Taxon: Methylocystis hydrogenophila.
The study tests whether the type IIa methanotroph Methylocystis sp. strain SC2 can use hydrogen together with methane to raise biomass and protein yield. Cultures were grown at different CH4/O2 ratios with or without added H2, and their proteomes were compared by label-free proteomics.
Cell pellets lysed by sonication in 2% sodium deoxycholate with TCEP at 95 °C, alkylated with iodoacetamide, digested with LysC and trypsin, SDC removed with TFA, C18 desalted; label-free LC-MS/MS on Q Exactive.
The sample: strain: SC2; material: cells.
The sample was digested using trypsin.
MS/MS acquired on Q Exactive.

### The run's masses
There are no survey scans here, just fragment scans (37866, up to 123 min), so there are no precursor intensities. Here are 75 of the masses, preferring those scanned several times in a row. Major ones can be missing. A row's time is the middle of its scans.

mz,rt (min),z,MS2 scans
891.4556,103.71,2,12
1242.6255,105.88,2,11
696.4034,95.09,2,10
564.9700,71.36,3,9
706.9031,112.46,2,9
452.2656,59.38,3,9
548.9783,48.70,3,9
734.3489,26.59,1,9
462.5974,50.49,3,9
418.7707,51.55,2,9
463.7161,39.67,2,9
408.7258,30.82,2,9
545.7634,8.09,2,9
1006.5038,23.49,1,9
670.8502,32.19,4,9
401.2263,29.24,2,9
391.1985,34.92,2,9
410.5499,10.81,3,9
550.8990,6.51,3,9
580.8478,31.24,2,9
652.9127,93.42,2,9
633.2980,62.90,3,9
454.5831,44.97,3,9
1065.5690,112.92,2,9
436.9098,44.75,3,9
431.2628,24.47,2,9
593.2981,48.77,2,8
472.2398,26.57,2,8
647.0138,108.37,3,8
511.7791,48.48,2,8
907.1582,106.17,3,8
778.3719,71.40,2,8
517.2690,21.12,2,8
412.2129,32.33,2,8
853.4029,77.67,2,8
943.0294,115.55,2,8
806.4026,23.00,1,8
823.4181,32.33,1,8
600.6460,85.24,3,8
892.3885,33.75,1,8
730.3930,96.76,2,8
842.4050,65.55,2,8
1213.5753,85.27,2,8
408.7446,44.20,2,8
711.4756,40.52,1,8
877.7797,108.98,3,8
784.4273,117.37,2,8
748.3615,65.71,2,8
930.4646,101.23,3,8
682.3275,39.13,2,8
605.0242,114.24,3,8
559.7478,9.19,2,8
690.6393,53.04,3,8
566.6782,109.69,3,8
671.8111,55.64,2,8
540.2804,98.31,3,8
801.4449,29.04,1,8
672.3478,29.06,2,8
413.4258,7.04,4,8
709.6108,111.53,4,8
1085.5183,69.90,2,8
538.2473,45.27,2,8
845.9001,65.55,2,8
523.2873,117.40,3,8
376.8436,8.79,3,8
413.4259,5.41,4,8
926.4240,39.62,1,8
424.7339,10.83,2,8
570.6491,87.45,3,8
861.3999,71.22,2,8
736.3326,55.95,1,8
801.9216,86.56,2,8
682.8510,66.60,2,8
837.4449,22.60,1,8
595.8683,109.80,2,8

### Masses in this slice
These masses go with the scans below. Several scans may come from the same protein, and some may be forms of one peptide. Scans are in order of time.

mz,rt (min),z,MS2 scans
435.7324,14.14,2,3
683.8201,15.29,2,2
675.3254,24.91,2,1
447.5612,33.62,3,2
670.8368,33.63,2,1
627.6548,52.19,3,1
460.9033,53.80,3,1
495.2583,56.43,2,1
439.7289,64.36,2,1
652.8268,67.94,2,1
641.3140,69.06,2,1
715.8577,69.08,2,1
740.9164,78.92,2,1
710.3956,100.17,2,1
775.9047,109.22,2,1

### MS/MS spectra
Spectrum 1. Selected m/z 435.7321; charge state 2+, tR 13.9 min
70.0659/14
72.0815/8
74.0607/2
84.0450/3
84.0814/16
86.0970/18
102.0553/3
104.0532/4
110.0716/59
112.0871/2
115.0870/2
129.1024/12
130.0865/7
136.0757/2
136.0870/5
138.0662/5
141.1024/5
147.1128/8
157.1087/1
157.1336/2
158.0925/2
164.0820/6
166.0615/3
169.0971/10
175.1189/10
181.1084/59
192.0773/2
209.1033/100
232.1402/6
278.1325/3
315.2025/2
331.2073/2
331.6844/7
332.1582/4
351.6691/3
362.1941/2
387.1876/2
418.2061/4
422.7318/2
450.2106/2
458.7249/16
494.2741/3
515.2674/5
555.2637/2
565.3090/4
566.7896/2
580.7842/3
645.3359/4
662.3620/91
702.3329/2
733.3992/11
Sequence: HAPAYVGR [99%]
From: Tetratricopeptide repeat protein (EHO51_05360, A0A3G8M514, Methylocystis rosea)
Annotation:
ion	m/z
immonium P	70.0659
immonium V	72.0815
immonium H	110.0716
immonium R-NH3	112.0871
immonium Y	136.0757
int(AP-CO)	141.1024
y_1-H2O	157.1087
y_1-NH3	158.0925
int(AP)	169.0971
y_1	175.1189
a_2	181.1084
b_2	209.1033
y_2	232.1402
y_3	331.2073
y_6++	331.6844
int(PAY)	332.1582
y_4	494.2741
y_5	565.3090
y_6-NH3	645.3359
y_6	662.3620
y_7	733.3992

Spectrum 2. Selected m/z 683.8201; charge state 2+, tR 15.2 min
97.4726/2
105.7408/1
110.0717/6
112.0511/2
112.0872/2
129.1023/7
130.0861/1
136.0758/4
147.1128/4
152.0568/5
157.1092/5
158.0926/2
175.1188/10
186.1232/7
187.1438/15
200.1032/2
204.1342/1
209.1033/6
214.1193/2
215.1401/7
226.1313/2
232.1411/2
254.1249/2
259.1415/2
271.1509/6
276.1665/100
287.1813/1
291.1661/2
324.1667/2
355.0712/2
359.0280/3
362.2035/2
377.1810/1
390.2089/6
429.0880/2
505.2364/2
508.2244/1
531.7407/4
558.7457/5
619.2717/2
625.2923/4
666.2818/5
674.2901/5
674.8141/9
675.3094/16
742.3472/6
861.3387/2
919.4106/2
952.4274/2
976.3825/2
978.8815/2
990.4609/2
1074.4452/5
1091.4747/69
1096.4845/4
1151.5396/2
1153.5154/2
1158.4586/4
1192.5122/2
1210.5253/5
Sequence: RNPSSAEAYN(deam)TR [75%]; or another sequence or form [25%]
From: Tetratricopeptide repeat protein (EHO51_05360, A0A3G8M514, Methylocystis rosea), if the peptide is right
Annotation:
ion	m/z
immonium R-NH3	112.0872
immonium Y	136.0758
y_1-H2O	157.1092
y_1-NH3	158.0926
y_1	175.1188
b_2-NH3	254.1249
y_2-NH3	259.1415
b_2	271.1509
y_2	276.1665
y_5	625.2923
parent-H2O++	674.8141
parent-NH3++	675.3094
b_7	742.3472
b_10-NH3	1074.4452
b_10	1091.4747
y_10	1096.4845
b_11	1192.5122
y_11	1210.5253

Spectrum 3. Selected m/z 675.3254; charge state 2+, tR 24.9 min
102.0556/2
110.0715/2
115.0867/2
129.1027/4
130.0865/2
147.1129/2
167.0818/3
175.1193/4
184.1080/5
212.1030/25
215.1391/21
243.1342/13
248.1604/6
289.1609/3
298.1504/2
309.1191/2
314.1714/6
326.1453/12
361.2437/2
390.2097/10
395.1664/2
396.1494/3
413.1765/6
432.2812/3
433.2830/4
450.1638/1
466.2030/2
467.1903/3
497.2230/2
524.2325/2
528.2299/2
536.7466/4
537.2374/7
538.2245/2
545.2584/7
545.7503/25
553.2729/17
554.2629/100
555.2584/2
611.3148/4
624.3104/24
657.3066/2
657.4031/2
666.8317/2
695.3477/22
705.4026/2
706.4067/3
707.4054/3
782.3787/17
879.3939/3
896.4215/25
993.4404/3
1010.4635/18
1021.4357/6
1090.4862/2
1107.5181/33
Sequence: LEPNNSAAYTNR [99%]
From: Tetratricopeptide repeat protein (EHO51_05360, A0A3G8M514, Methylocystis rosea)
Annotation:
ion	m/z
immonium E	102.0556
y_1	175.1193
int(PN-CO)	184.1080
int(PN)	212.1030
a_2	215.1391
b_2	243.1342
y_2	289.1609
int(PNN)	326.1453
y_3	390.2097
int(PNNS)	413.1765
y_9-NH3++	497.2230
y_10-H2O++	545.2584
y_10-NH3++	545.7503
y_4	553.2729
y_10++	554.2629
y_5	624.3104
y_6	695.3477
y_7	782.3787
y_8-NH3	879.3939
y_8	896.4215
y_9-NH3	993.4404
y_9	1010.4635
y_10-NH3	1090.4862
y_10	1107.5181

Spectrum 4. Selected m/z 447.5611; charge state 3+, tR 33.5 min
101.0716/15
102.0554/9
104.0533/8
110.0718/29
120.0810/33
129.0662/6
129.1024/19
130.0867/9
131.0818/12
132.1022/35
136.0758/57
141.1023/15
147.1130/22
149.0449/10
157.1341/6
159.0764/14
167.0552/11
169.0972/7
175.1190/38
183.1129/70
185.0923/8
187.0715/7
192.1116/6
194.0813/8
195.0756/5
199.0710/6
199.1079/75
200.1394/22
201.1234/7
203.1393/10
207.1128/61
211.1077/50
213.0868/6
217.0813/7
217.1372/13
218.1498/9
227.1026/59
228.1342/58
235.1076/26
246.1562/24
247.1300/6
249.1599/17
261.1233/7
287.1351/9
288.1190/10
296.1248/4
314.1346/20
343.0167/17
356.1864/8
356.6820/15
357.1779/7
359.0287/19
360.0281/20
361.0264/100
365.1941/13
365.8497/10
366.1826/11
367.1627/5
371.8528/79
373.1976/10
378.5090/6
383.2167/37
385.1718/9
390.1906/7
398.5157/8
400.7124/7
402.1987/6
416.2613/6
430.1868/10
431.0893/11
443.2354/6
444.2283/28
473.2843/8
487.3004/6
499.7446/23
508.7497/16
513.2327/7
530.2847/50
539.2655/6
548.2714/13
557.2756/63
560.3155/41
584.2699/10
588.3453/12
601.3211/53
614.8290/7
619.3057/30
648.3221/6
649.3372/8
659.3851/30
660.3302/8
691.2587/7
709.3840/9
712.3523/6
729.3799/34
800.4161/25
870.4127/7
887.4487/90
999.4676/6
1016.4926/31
Sequence: LNPESAQAFHAR [99%]
From: Tetratricopeptide repeat protein (EHO51_05360, A0A3G8M514, Methylocystis rosea)
Annotation:
ion	m/z
immonium Q	101.0716
immonium E	102.0554
immonium H	110.0718
immonium F	120.0810
y_1	175.1190
y_3++	192.1116
a_2	200.1394
b_2-NH3	211.1077
b_2	228.1342
y_2	246.1562
int(SAQ)	287.1351
int(ESA)	288.1190
int(PES-H2O)	296.1248
int(PES)	314.1346
y_6-NH3++	356.6820
y_6++	365.1941
y_10+++	371.8528
y_3	383.2167
int(PESA)	385.1718
y_7++	400.7124
y_8++	444.2283
y_9-H2O++	499.7446
y_9++	508.7497
int(PESAQ)	513.2327
y_4	530.2847
b_10-H2O++	539.2655
y_10++	557.2756
int(PESAQA)	584.2699
y_5	601.3211
y_6-NH3	712.3523
y_6	729.3799
y_7	800.4161
y_8	887.4487
y_9-NH3	999.4676
y_9	1016.4926

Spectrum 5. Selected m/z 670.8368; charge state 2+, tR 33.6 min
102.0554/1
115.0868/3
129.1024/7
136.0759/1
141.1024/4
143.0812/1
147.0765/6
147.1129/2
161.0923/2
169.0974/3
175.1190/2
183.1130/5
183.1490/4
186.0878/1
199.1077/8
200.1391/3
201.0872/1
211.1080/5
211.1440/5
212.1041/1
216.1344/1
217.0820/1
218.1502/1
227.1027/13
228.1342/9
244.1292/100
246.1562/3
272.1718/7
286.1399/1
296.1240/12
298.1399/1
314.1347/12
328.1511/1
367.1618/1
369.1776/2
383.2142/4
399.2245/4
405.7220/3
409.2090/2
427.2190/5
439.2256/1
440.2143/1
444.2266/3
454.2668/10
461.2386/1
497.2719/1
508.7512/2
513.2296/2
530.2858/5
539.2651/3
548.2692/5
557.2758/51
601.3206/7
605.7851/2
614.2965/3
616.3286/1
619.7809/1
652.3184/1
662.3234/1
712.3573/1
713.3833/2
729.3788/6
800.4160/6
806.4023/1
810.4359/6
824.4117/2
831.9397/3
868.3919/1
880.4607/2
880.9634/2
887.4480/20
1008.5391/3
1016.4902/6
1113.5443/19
The same neutral mass as scan 4, in a different charge state and at about the same time. The peaks in common include that scan's y_5, y_6, y_7, y_8, y_8++, y_9, y_9++ and y_10++.
Sequence: LNPESAQAFHAR [99%]
From: Tetratricopeptide repeat protein (EHO51_05360, A0A3G8M514, Methylocystis rosea)
Annotation:
ion	m/z
immonium E	102.0554
y_1	175.1190
a_2	200.1391
b_2-NH3	211.1080
b_2	228.1342
y_2	246.1562
int(PES-H2O)	296.1240
int(PES)	314.1347
y_3	383.2142
y_8++	444.2266
y_9++	508.7512
int(PESAQ)	513.2296
y_4	530.2858
b_10++	548.2692
y_10++	557.2758
y_5	601.3206
y_11-NH3++	605.7851
y_11++	614.2965
parent-NH3++	662.3234
y_6-NH3	712.3573
y_6	729.3788
y_7	800.4160
y_8	887.4480
y_9	1016.4902
y_10	1113.5443

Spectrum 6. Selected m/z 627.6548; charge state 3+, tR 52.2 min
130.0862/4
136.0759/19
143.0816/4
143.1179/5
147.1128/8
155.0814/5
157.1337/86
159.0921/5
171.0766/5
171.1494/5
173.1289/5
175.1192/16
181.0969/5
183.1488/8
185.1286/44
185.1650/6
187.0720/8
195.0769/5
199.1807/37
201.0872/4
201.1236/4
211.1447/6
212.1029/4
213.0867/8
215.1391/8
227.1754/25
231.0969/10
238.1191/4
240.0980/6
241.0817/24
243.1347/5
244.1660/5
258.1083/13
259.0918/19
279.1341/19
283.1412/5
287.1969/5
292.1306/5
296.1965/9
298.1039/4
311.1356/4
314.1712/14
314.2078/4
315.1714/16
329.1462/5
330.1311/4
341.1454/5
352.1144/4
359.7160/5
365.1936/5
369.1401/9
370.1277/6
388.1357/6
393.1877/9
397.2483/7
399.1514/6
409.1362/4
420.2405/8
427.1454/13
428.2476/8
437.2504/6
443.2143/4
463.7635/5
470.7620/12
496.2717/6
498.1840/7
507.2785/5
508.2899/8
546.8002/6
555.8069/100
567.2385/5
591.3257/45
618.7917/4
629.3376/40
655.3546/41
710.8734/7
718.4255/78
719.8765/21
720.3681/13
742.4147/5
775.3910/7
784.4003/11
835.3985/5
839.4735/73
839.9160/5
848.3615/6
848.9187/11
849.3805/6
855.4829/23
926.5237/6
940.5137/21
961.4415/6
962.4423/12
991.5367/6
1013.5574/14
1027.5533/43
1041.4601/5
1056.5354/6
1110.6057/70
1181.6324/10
Sequence: AIEEEGAAPSAHPLAYVR [99%]
From: peptidoglycan lytic exotransglycosylase (F7D13_09315, A0ABX6EIG1, Methylocystis rosea)
Annotation:
ion	m/z
immonium Y	136.0759
int(AA)	143.0816
a_2	157.1337
y_1	175.1192
int(PL-CO)	183.1488
b_2	185.1286
int(EG)	187.0720
int(PL)	211.1447
int(IE-CO)	215.1391
int(EE-CO)	231.0969
int(EGA-H2O)	240.0980
int(EE-H2O)	241.0817
int(IE)	243.1347
int(EGA)	258.1083
int(EE)	259.0918
b_3	314.1712
int(EGAA)	329.1462
y_6++	359.7160
int(EEE-H2O)	370.1277
int(EEE)	388.1357
int(PSAH)	393.1877
y_7++	428.2476
y_3	437.2504
b_4	443.2143
y_8++	463.7635
y_9++	507.2785
y_4	508.2899
y_10-H2O++	546.8002
y_10++	555.8069
y_11++	591.3257
y_13++	655.3546
y_14-H2O++	710.8734
y_6	718.4255
y_14++	719.8765
y_15-H2O++	775.3910
y_15++	784.4003
y_16-H2O++	839.9160
y_16++	848.9187
y_7	855.4829
y_8	926.5237
y_9	1013.5574
y_10	1110.6057

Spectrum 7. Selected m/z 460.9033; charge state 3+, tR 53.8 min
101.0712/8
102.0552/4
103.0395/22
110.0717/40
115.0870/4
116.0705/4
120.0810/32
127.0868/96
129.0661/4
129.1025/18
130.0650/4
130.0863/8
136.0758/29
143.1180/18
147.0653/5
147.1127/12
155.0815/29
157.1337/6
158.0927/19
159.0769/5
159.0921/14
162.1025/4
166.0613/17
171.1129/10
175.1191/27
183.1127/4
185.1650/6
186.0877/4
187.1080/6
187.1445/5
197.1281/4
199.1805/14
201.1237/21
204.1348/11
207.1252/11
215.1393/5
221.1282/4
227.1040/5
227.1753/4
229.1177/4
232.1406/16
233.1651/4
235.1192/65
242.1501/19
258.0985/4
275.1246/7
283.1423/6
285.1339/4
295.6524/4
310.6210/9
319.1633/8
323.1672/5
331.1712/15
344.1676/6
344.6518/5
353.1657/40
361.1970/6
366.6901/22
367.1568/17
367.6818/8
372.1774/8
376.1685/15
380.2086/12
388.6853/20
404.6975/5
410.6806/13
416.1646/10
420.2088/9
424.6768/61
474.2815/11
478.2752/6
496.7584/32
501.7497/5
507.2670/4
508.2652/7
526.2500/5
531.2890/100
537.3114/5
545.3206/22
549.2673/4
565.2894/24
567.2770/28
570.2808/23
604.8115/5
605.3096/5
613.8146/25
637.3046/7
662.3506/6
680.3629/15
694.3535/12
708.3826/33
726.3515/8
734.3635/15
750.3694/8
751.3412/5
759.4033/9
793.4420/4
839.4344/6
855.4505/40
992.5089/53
Sequence: GPPHHFYALWR [99%]
From: hydroxymethylpyrimidine kinase (thiD, A0A3G8M2Q9, Methylocystis rosea)
Annotation:
ion	m/z
immonium H	110.0717
immonium F	120.0810
a_2	127.0868
immonium Y	136.0758
b_2	155.0815
y_1-NH3	158.0927
immonium W	159.0921
y_1	175.1191
y_2-NH3	344.1676
y_2	361.1970
int(PHH)	372.1774
y_3	474.2815
y_7++	496.7584
b_9-H2O++	501.7497
b_5	526.2500
y_4	545.3206
y_8++	565.2894
y_9++	613.8146
y_5	708.3826
y_6	855.4505
y_7	992.5089
Further peaks fit a co-eluting peptide: GALIFTDGK [z=2] - b_2 129.0661, y_1 147.1127, y_2 204.1348, b_3 242.1501, y_3 319.1633, y_4 420.2088, y_5 567.2770, y_6 680.3629, y_7 793.4420

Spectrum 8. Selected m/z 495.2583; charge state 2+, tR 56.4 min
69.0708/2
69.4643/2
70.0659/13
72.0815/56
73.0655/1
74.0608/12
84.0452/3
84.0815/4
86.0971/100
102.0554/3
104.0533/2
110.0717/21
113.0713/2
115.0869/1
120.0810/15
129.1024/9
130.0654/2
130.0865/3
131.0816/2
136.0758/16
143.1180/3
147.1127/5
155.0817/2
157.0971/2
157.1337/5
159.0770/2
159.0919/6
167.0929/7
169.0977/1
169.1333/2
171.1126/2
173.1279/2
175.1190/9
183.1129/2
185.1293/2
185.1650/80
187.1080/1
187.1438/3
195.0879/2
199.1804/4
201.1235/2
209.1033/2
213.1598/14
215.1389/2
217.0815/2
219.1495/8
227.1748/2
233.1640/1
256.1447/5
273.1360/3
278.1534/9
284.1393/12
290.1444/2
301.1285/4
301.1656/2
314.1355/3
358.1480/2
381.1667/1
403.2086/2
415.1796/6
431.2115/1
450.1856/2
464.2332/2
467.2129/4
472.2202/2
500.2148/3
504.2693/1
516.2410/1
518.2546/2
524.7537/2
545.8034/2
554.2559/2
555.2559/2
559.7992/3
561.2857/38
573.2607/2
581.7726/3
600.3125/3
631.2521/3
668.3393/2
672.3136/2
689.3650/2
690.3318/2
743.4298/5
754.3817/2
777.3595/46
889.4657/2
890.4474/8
Sequence: not identified

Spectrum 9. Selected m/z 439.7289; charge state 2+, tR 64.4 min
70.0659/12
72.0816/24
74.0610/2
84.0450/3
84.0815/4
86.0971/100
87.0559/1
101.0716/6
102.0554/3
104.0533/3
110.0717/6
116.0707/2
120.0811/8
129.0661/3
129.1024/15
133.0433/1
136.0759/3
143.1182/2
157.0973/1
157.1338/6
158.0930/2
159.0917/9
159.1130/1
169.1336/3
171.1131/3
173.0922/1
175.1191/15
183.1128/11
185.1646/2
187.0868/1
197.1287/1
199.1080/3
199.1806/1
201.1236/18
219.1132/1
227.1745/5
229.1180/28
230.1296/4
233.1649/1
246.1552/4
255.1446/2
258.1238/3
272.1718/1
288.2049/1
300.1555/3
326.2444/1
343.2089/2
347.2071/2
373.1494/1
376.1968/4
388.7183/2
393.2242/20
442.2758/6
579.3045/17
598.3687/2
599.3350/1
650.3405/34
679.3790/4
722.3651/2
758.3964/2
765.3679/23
Sequence: LDAWFAR [99%]
From: Ribonuclease VapC (vapC, A0ABX6EK60, Methylocystis rosea)
Annotation:
ion	m/z
immonium L/I	86.0971
immonium F	120.0811
y_1-NH3	158.0930
immonium W	159.0917
y_1	175.1191
a_2	201.1236
int(FA)	219.1132
b_2	229.1180
int(AW-CO)	230.1296
y_2	246.1552
int(AW)	258.1238
b_3	300.1555
int(DAW)	373.1494
y_3-NH3	376.1968
y_3	393.2242
y_4	579.3045
y_5	650.3405
y_6	765.3679

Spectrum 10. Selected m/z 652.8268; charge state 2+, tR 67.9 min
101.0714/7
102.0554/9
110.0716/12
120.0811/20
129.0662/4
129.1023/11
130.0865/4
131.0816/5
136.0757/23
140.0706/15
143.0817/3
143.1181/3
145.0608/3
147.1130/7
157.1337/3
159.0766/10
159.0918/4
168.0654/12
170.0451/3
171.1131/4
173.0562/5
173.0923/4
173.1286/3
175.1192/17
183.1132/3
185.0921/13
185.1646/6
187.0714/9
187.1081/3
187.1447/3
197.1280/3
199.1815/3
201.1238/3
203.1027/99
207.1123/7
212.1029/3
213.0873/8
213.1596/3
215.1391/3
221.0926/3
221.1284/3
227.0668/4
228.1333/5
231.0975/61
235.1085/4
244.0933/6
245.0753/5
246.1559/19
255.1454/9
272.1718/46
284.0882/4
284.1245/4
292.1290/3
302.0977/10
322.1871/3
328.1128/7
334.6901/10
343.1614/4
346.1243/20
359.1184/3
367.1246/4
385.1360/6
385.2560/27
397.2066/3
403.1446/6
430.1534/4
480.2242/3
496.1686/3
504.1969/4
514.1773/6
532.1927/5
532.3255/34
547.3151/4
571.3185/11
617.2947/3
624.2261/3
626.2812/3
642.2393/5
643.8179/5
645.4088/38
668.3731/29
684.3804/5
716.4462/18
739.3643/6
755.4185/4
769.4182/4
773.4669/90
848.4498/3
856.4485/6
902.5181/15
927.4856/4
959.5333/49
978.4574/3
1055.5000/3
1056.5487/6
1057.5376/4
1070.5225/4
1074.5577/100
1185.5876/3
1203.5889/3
Sequence: unidentified

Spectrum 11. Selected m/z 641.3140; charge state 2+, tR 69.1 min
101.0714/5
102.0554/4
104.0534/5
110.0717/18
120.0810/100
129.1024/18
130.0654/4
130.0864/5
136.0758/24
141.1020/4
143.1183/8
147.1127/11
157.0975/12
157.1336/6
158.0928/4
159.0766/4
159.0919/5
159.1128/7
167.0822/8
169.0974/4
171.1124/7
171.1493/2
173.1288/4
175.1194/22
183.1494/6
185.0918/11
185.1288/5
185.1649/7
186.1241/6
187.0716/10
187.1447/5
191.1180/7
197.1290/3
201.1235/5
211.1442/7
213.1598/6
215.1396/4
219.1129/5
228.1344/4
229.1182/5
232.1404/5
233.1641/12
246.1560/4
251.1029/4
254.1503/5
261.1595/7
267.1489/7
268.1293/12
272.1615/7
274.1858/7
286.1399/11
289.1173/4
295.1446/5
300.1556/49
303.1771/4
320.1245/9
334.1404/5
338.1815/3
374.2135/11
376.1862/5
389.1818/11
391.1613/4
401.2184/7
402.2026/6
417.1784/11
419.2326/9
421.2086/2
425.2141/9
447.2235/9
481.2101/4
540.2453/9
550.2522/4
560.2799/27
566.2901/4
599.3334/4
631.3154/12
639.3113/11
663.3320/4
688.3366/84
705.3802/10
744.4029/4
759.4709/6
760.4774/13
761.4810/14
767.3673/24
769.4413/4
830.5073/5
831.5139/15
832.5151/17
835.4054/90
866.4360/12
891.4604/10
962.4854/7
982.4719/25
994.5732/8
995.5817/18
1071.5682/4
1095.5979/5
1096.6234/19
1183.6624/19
Sequence: ADLFFGAGEAAGR [99%]
From: peptidoglycan lytic exotransglycosylase (F7D13_09315, A0ABX6EIG1, Methylocystis rosea)
Annotation:
ion	m/z
immonium E	102.0554
immonium F	120.0810
y_1-NH3	158.0928
a_2	159.0766
y_1	175.1194
b_2	187.0716
int(DL-CO)	201.1235
int(DL)	229.1182
y_2	232.1404
int(LF-CO)	233.1641
int(LF)	261.1595
int(FF-CO)	267.1489
a_3	272.1615
int(FF)	295.1446
b_3	300.1556
y_3	303.1771
y_4	374.2135
int(DLF)	376.1862
b_4	447.2235
y_6	560.2799
y_7	631.3154
y_8	688.3366
y_9	835.4054
y_10	982.4719

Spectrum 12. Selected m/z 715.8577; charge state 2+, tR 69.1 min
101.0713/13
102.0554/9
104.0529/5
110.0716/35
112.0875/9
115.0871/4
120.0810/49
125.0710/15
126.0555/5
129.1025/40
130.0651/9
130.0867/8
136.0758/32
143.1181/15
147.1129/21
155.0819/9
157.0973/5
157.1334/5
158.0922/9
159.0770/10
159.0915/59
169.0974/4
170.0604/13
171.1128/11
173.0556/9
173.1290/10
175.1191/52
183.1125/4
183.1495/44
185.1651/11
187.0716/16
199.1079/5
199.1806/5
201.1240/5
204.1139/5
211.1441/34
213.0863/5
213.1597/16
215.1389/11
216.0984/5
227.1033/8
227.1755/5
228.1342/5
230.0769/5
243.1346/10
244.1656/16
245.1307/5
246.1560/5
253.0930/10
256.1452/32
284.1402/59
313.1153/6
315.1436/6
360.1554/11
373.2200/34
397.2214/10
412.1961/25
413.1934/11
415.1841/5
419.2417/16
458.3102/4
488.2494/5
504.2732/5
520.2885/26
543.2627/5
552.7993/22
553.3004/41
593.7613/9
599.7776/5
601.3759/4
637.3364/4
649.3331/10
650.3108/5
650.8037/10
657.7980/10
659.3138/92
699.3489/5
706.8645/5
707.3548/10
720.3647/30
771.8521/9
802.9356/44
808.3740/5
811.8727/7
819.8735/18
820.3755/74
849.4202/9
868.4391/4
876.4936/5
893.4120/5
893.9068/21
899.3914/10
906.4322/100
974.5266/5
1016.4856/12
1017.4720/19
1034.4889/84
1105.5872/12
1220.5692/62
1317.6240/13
Sequence: IPWQGEAETPFR [99%]
From: peptidoglycan lytic exotransglycosylase (F7D13_09315, A0ABX6EIG1, Methylocystis rosea)
Annotation:
ion	m/z
immonium Q	101.0713
immonium E	102.0554
immonium R-NH3	112.0875
immonium F	120.0810
y_1-NH3	158.0922
int(GE-CO)	159.0770
immonium W	159.0915
int(TP-CO)	171.1128
y_1	175.1191
a_2	183.1495
int(GE)	187.0716
int(TP)	199.1079
b_2	211.1441
int(PF)	245.1307
int(PW-CO)	256.1452
int(PW)	284.1402
int(WQ)	315.1436
b_3	397.2214
int(PWQ)	412.1961
y_3	419.2417
y_4	520.2885
y_5	649.3331
y_11-H2O++	650.3108
y_11-NH3++	650.8037
y_11++	659.3138
y_6	720.3647
y_7	849.4202
b_8-H2O	893.4120
y_8	906.4322
y_9-H2O	1016.4856
y_9-NH3	1017.4720
y_9	1034.4889
y_10	1220.5692
y_11	1317.6240

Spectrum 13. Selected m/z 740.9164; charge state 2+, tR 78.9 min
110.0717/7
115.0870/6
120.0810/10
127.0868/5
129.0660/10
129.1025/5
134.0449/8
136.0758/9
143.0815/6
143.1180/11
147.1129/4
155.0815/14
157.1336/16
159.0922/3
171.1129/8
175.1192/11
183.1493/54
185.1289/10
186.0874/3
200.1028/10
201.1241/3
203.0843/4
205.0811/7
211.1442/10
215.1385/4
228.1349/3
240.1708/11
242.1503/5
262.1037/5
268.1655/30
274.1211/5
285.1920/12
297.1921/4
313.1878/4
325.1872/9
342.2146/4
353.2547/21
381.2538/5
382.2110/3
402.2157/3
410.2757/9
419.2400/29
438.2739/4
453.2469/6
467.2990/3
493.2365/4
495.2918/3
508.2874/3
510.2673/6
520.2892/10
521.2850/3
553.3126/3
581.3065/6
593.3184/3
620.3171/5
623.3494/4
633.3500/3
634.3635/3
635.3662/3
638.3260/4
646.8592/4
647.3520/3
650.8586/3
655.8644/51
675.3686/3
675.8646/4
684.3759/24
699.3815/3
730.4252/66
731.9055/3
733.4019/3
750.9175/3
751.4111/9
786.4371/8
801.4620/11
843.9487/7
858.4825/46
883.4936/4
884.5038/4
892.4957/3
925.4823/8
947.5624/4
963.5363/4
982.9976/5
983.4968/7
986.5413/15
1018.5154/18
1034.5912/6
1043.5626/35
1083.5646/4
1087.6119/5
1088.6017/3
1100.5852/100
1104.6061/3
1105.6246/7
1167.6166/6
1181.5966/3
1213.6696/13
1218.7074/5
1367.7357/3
Sequence: IGPIGGQGAPLTPFR [99%]
From: peptidoglycan lytic exotransglycosylase (F7D13_09315, A0ABX6EIG1, Methylocystis rosea)
Annotation:
ion	m/z
immonium F	120.0810
int(GP-CO)	127.0868
int(GA)	129.0660
a_2	143.1180
int(GP)	155.0815
b_2	171.1129
y_1	175.1192
int(PI-CO)	183.1493
int(GQ)	186.0874
int(PI)	211.1442
int(LT)	215.1385
int(IGG)	228.1349
a_3	240.1708
b_3	268.1655
int(GPIG)	325.1872
a_4	353.2547
b_4	381.2538
y_3-NH3	402.2157
a_5	410.2757
y_3	419.2400
b_5	438.2739
int(PIGGQ)	453.2469
a_6	467.2990
b_6	495.2918
int(PIGGQG)	510.2673
y_4	520.2892
b_7	623.3494
y_13-H2O++	646.8592
y_13-NH3++	647.3520
y_13++	655.8644
y_14-H2O++	675.3686
y_14-NH3++	675.8646
y_14++	684.3759
y_6	730.4252
parent-H2O++	731.9055
b_9-H2O	733.4019
b_9	751.4111
y_7	801.4620
y_8	858.4825
y_9	986.5413
y_10	1043.5626
y_11-NH3	1083.5646
y_11	1100.5852
y_12	1213.6696
y_14	1367.7357

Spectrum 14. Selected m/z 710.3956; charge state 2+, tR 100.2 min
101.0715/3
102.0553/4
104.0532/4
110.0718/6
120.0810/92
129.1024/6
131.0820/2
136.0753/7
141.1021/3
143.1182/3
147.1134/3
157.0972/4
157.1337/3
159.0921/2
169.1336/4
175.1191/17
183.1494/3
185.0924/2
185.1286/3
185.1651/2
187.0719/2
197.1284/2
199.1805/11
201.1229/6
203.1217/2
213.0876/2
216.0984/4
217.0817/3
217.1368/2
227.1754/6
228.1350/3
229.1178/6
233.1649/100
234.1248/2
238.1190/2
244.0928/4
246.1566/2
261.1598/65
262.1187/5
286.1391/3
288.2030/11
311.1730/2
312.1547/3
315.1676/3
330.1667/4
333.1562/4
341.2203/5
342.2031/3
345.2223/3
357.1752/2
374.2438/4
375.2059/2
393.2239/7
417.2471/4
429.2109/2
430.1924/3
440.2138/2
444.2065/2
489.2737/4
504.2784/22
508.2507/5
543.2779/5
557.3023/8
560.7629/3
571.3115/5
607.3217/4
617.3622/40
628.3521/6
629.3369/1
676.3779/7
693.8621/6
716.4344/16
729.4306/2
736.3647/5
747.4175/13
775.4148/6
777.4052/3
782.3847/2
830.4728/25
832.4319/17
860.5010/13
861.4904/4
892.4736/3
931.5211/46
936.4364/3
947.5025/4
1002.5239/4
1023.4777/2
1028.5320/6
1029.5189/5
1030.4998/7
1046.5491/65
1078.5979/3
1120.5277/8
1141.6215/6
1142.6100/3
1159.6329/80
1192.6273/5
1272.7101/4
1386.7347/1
Sequence: FLLDTNVISELR [99%]
From: Ribonuclease VapC (vapC, A0ABX6EK60, Methylocystis rosea)
Annotation:
ion	m/z
immonium E	102.0553
immonium F	120.0810
y_1	175.1191
int(LL-CO)	199.1805
int(IS)	201.1229
int(TN)	216.0984
int(DT)	217.0817
int(LL)	227.1754
int(LD)	229.1178
a_2	233.1649
b_2	261.1598
y_2	288.2030
int(LDT-H2O)	312.1547
int(TNV)	315.1676
int(LDT)	330.1667
int(LLD)	342.2031
b_3	374.2438
y_3	417.2471
int(DTNV)	430.1924
int(LDTN)	444.2065
b_4	489.2737
y_4	504.2784
y_10-H2O++	571.3115
y_5	617.3622
y_11-NH3++	628.3521
y_6	716.4344
y_7	830.4728
y_8	931.5211
y_9-H2O	1028.5320
y_9-NH3	1029.5189
y_9	1046.5491
y_10-H2O	1141.6215
y_10-NH3	1142.6100
y_10	1159.6329
y_11	1272.7101
Further peaks fit a co-eluting peptide: MVGEVISGAADVAVGFAPDVAR [z=3] - y_2 246.1566, y_3 345.2223, y_5 557.3023, b_6 629.3369, y_7 775.4148, y_8 832.4319

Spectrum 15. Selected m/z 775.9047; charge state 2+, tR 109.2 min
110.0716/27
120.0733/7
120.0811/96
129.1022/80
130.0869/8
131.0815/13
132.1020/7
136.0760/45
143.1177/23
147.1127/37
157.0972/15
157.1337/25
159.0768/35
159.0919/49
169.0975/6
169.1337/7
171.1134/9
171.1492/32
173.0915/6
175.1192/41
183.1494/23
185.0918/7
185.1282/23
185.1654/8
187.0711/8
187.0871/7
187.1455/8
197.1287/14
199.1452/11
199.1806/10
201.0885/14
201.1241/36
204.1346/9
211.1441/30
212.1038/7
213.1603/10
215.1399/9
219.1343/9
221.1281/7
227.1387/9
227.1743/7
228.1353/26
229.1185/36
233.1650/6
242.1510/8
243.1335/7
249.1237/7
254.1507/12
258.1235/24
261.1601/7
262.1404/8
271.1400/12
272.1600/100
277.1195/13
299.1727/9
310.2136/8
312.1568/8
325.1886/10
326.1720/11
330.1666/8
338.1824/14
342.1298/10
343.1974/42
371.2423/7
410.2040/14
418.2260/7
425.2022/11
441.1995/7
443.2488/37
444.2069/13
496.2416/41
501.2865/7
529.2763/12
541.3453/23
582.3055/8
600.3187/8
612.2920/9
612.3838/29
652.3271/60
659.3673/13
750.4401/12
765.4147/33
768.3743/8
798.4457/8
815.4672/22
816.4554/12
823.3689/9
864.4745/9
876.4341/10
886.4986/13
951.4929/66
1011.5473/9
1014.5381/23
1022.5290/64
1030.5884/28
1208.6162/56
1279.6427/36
Sequence: SALAWAWLGVAYDK [99%]
From: Tetratricopeptide repeat protein (EHO51_05360, A0A3G8M514, Methylocystis rosea)
Annotation:
ion	m/z
y_1-H2O	129.1022
y_1-NH3	130.0869
a_2	131.0815
immonium Y	136.0760
y_1	147.1127
b_2	159.0768
immonium W	159.0919
int(GVA)	228.1353
b_3-H2O	254.1507
y_2	262.1404
b_3	272.1600
b_4-H2O	325.1886
b_4	343.1974
y_3	425.2022
y_4	496.2416
b_5	529.2763
b_6-H2O	582.3055
b_6	600.3187
y_6	652.3271
y_7	765.4147
b_7-H2O	768.3743
y_8	951.4929
y_9	1022.5290
y_10	1208.6162
y_11	1279.6427

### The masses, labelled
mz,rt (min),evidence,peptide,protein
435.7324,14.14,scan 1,HAPAYVGR,Tetratricopeptide repeat protein (A0A3G8M514)
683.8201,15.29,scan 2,RNPSSAEAYN(deam)TR (uncertain),"Tetratricopeptide repeat protein (A0A3G8M514), if the peptide is right"
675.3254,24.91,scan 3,LEPNNSAAYTNR,Tetratricopeptide repeat protein (A0A3G8M514)
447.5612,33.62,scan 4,LNPESAQAFHAR,Tetratricopeptide repeat protein (A0A3G8M514)
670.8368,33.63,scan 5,LNPESAQAFHAR,Tetratricopeptide repeat protein (A0A3G8M514)
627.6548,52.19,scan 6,AIEEEGAAPSAHPLAYVR,peptidoglycan lytic exotransglycosylase (A0ABX6EIG1)
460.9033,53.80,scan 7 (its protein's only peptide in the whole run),GPPHHFYALWR,thiD (rests on one peptide)
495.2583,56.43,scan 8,no label,-
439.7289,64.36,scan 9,LDAWFAR,vapC
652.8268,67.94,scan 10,no label,-
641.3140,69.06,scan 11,ADLFFGAGEAAGR,peptidoglycan lytic exotransglycosylase (A0ABX6EIG1)
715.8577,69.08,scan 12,IPWQGEAETPFR,peptidoglycan lytic exotransglycosylase (A0ABX6EIG1)
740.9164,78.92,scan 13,IGPIGGQGAPLTPFR,peptidoglycan lytic exotransglycosylase (A0ABX6EIG1)
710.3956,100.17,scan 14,FLLDTNVISELR,vapC
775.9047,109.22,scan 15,SALAWAWLGVAYDK,Tetratricopeptide repeat protein (A0A3G8M514)

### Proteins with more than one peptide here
- Scans 1, 3, 4, 5 and 15: 4 peptides of Tetratricopeptide repeat protein (EHO51_05360, A0A3G8M514, Methylocystis rosea). These scans cover residues 107-118, 145-152, 175-186 and 247-260 of its 291 residues. Scan 2 may belong here too.
- Scans 6, 11, 12 and 13: 4 peptides of peptidoglycan lytic exotransglycosylase (F7D13_09315, A0ABX6EIG1, Methylocystis rosea). These scans cover residues 158-175, 272-286, 307-318 and 336-348 of its 371 residues.
- Scans 9 and 14: 2 peptides of Ribonuclease VapC (vapC, A0ABX6EK60, Methylocystis rosea). These scans cover residues 3-14 and 63-69 of its 141 residues.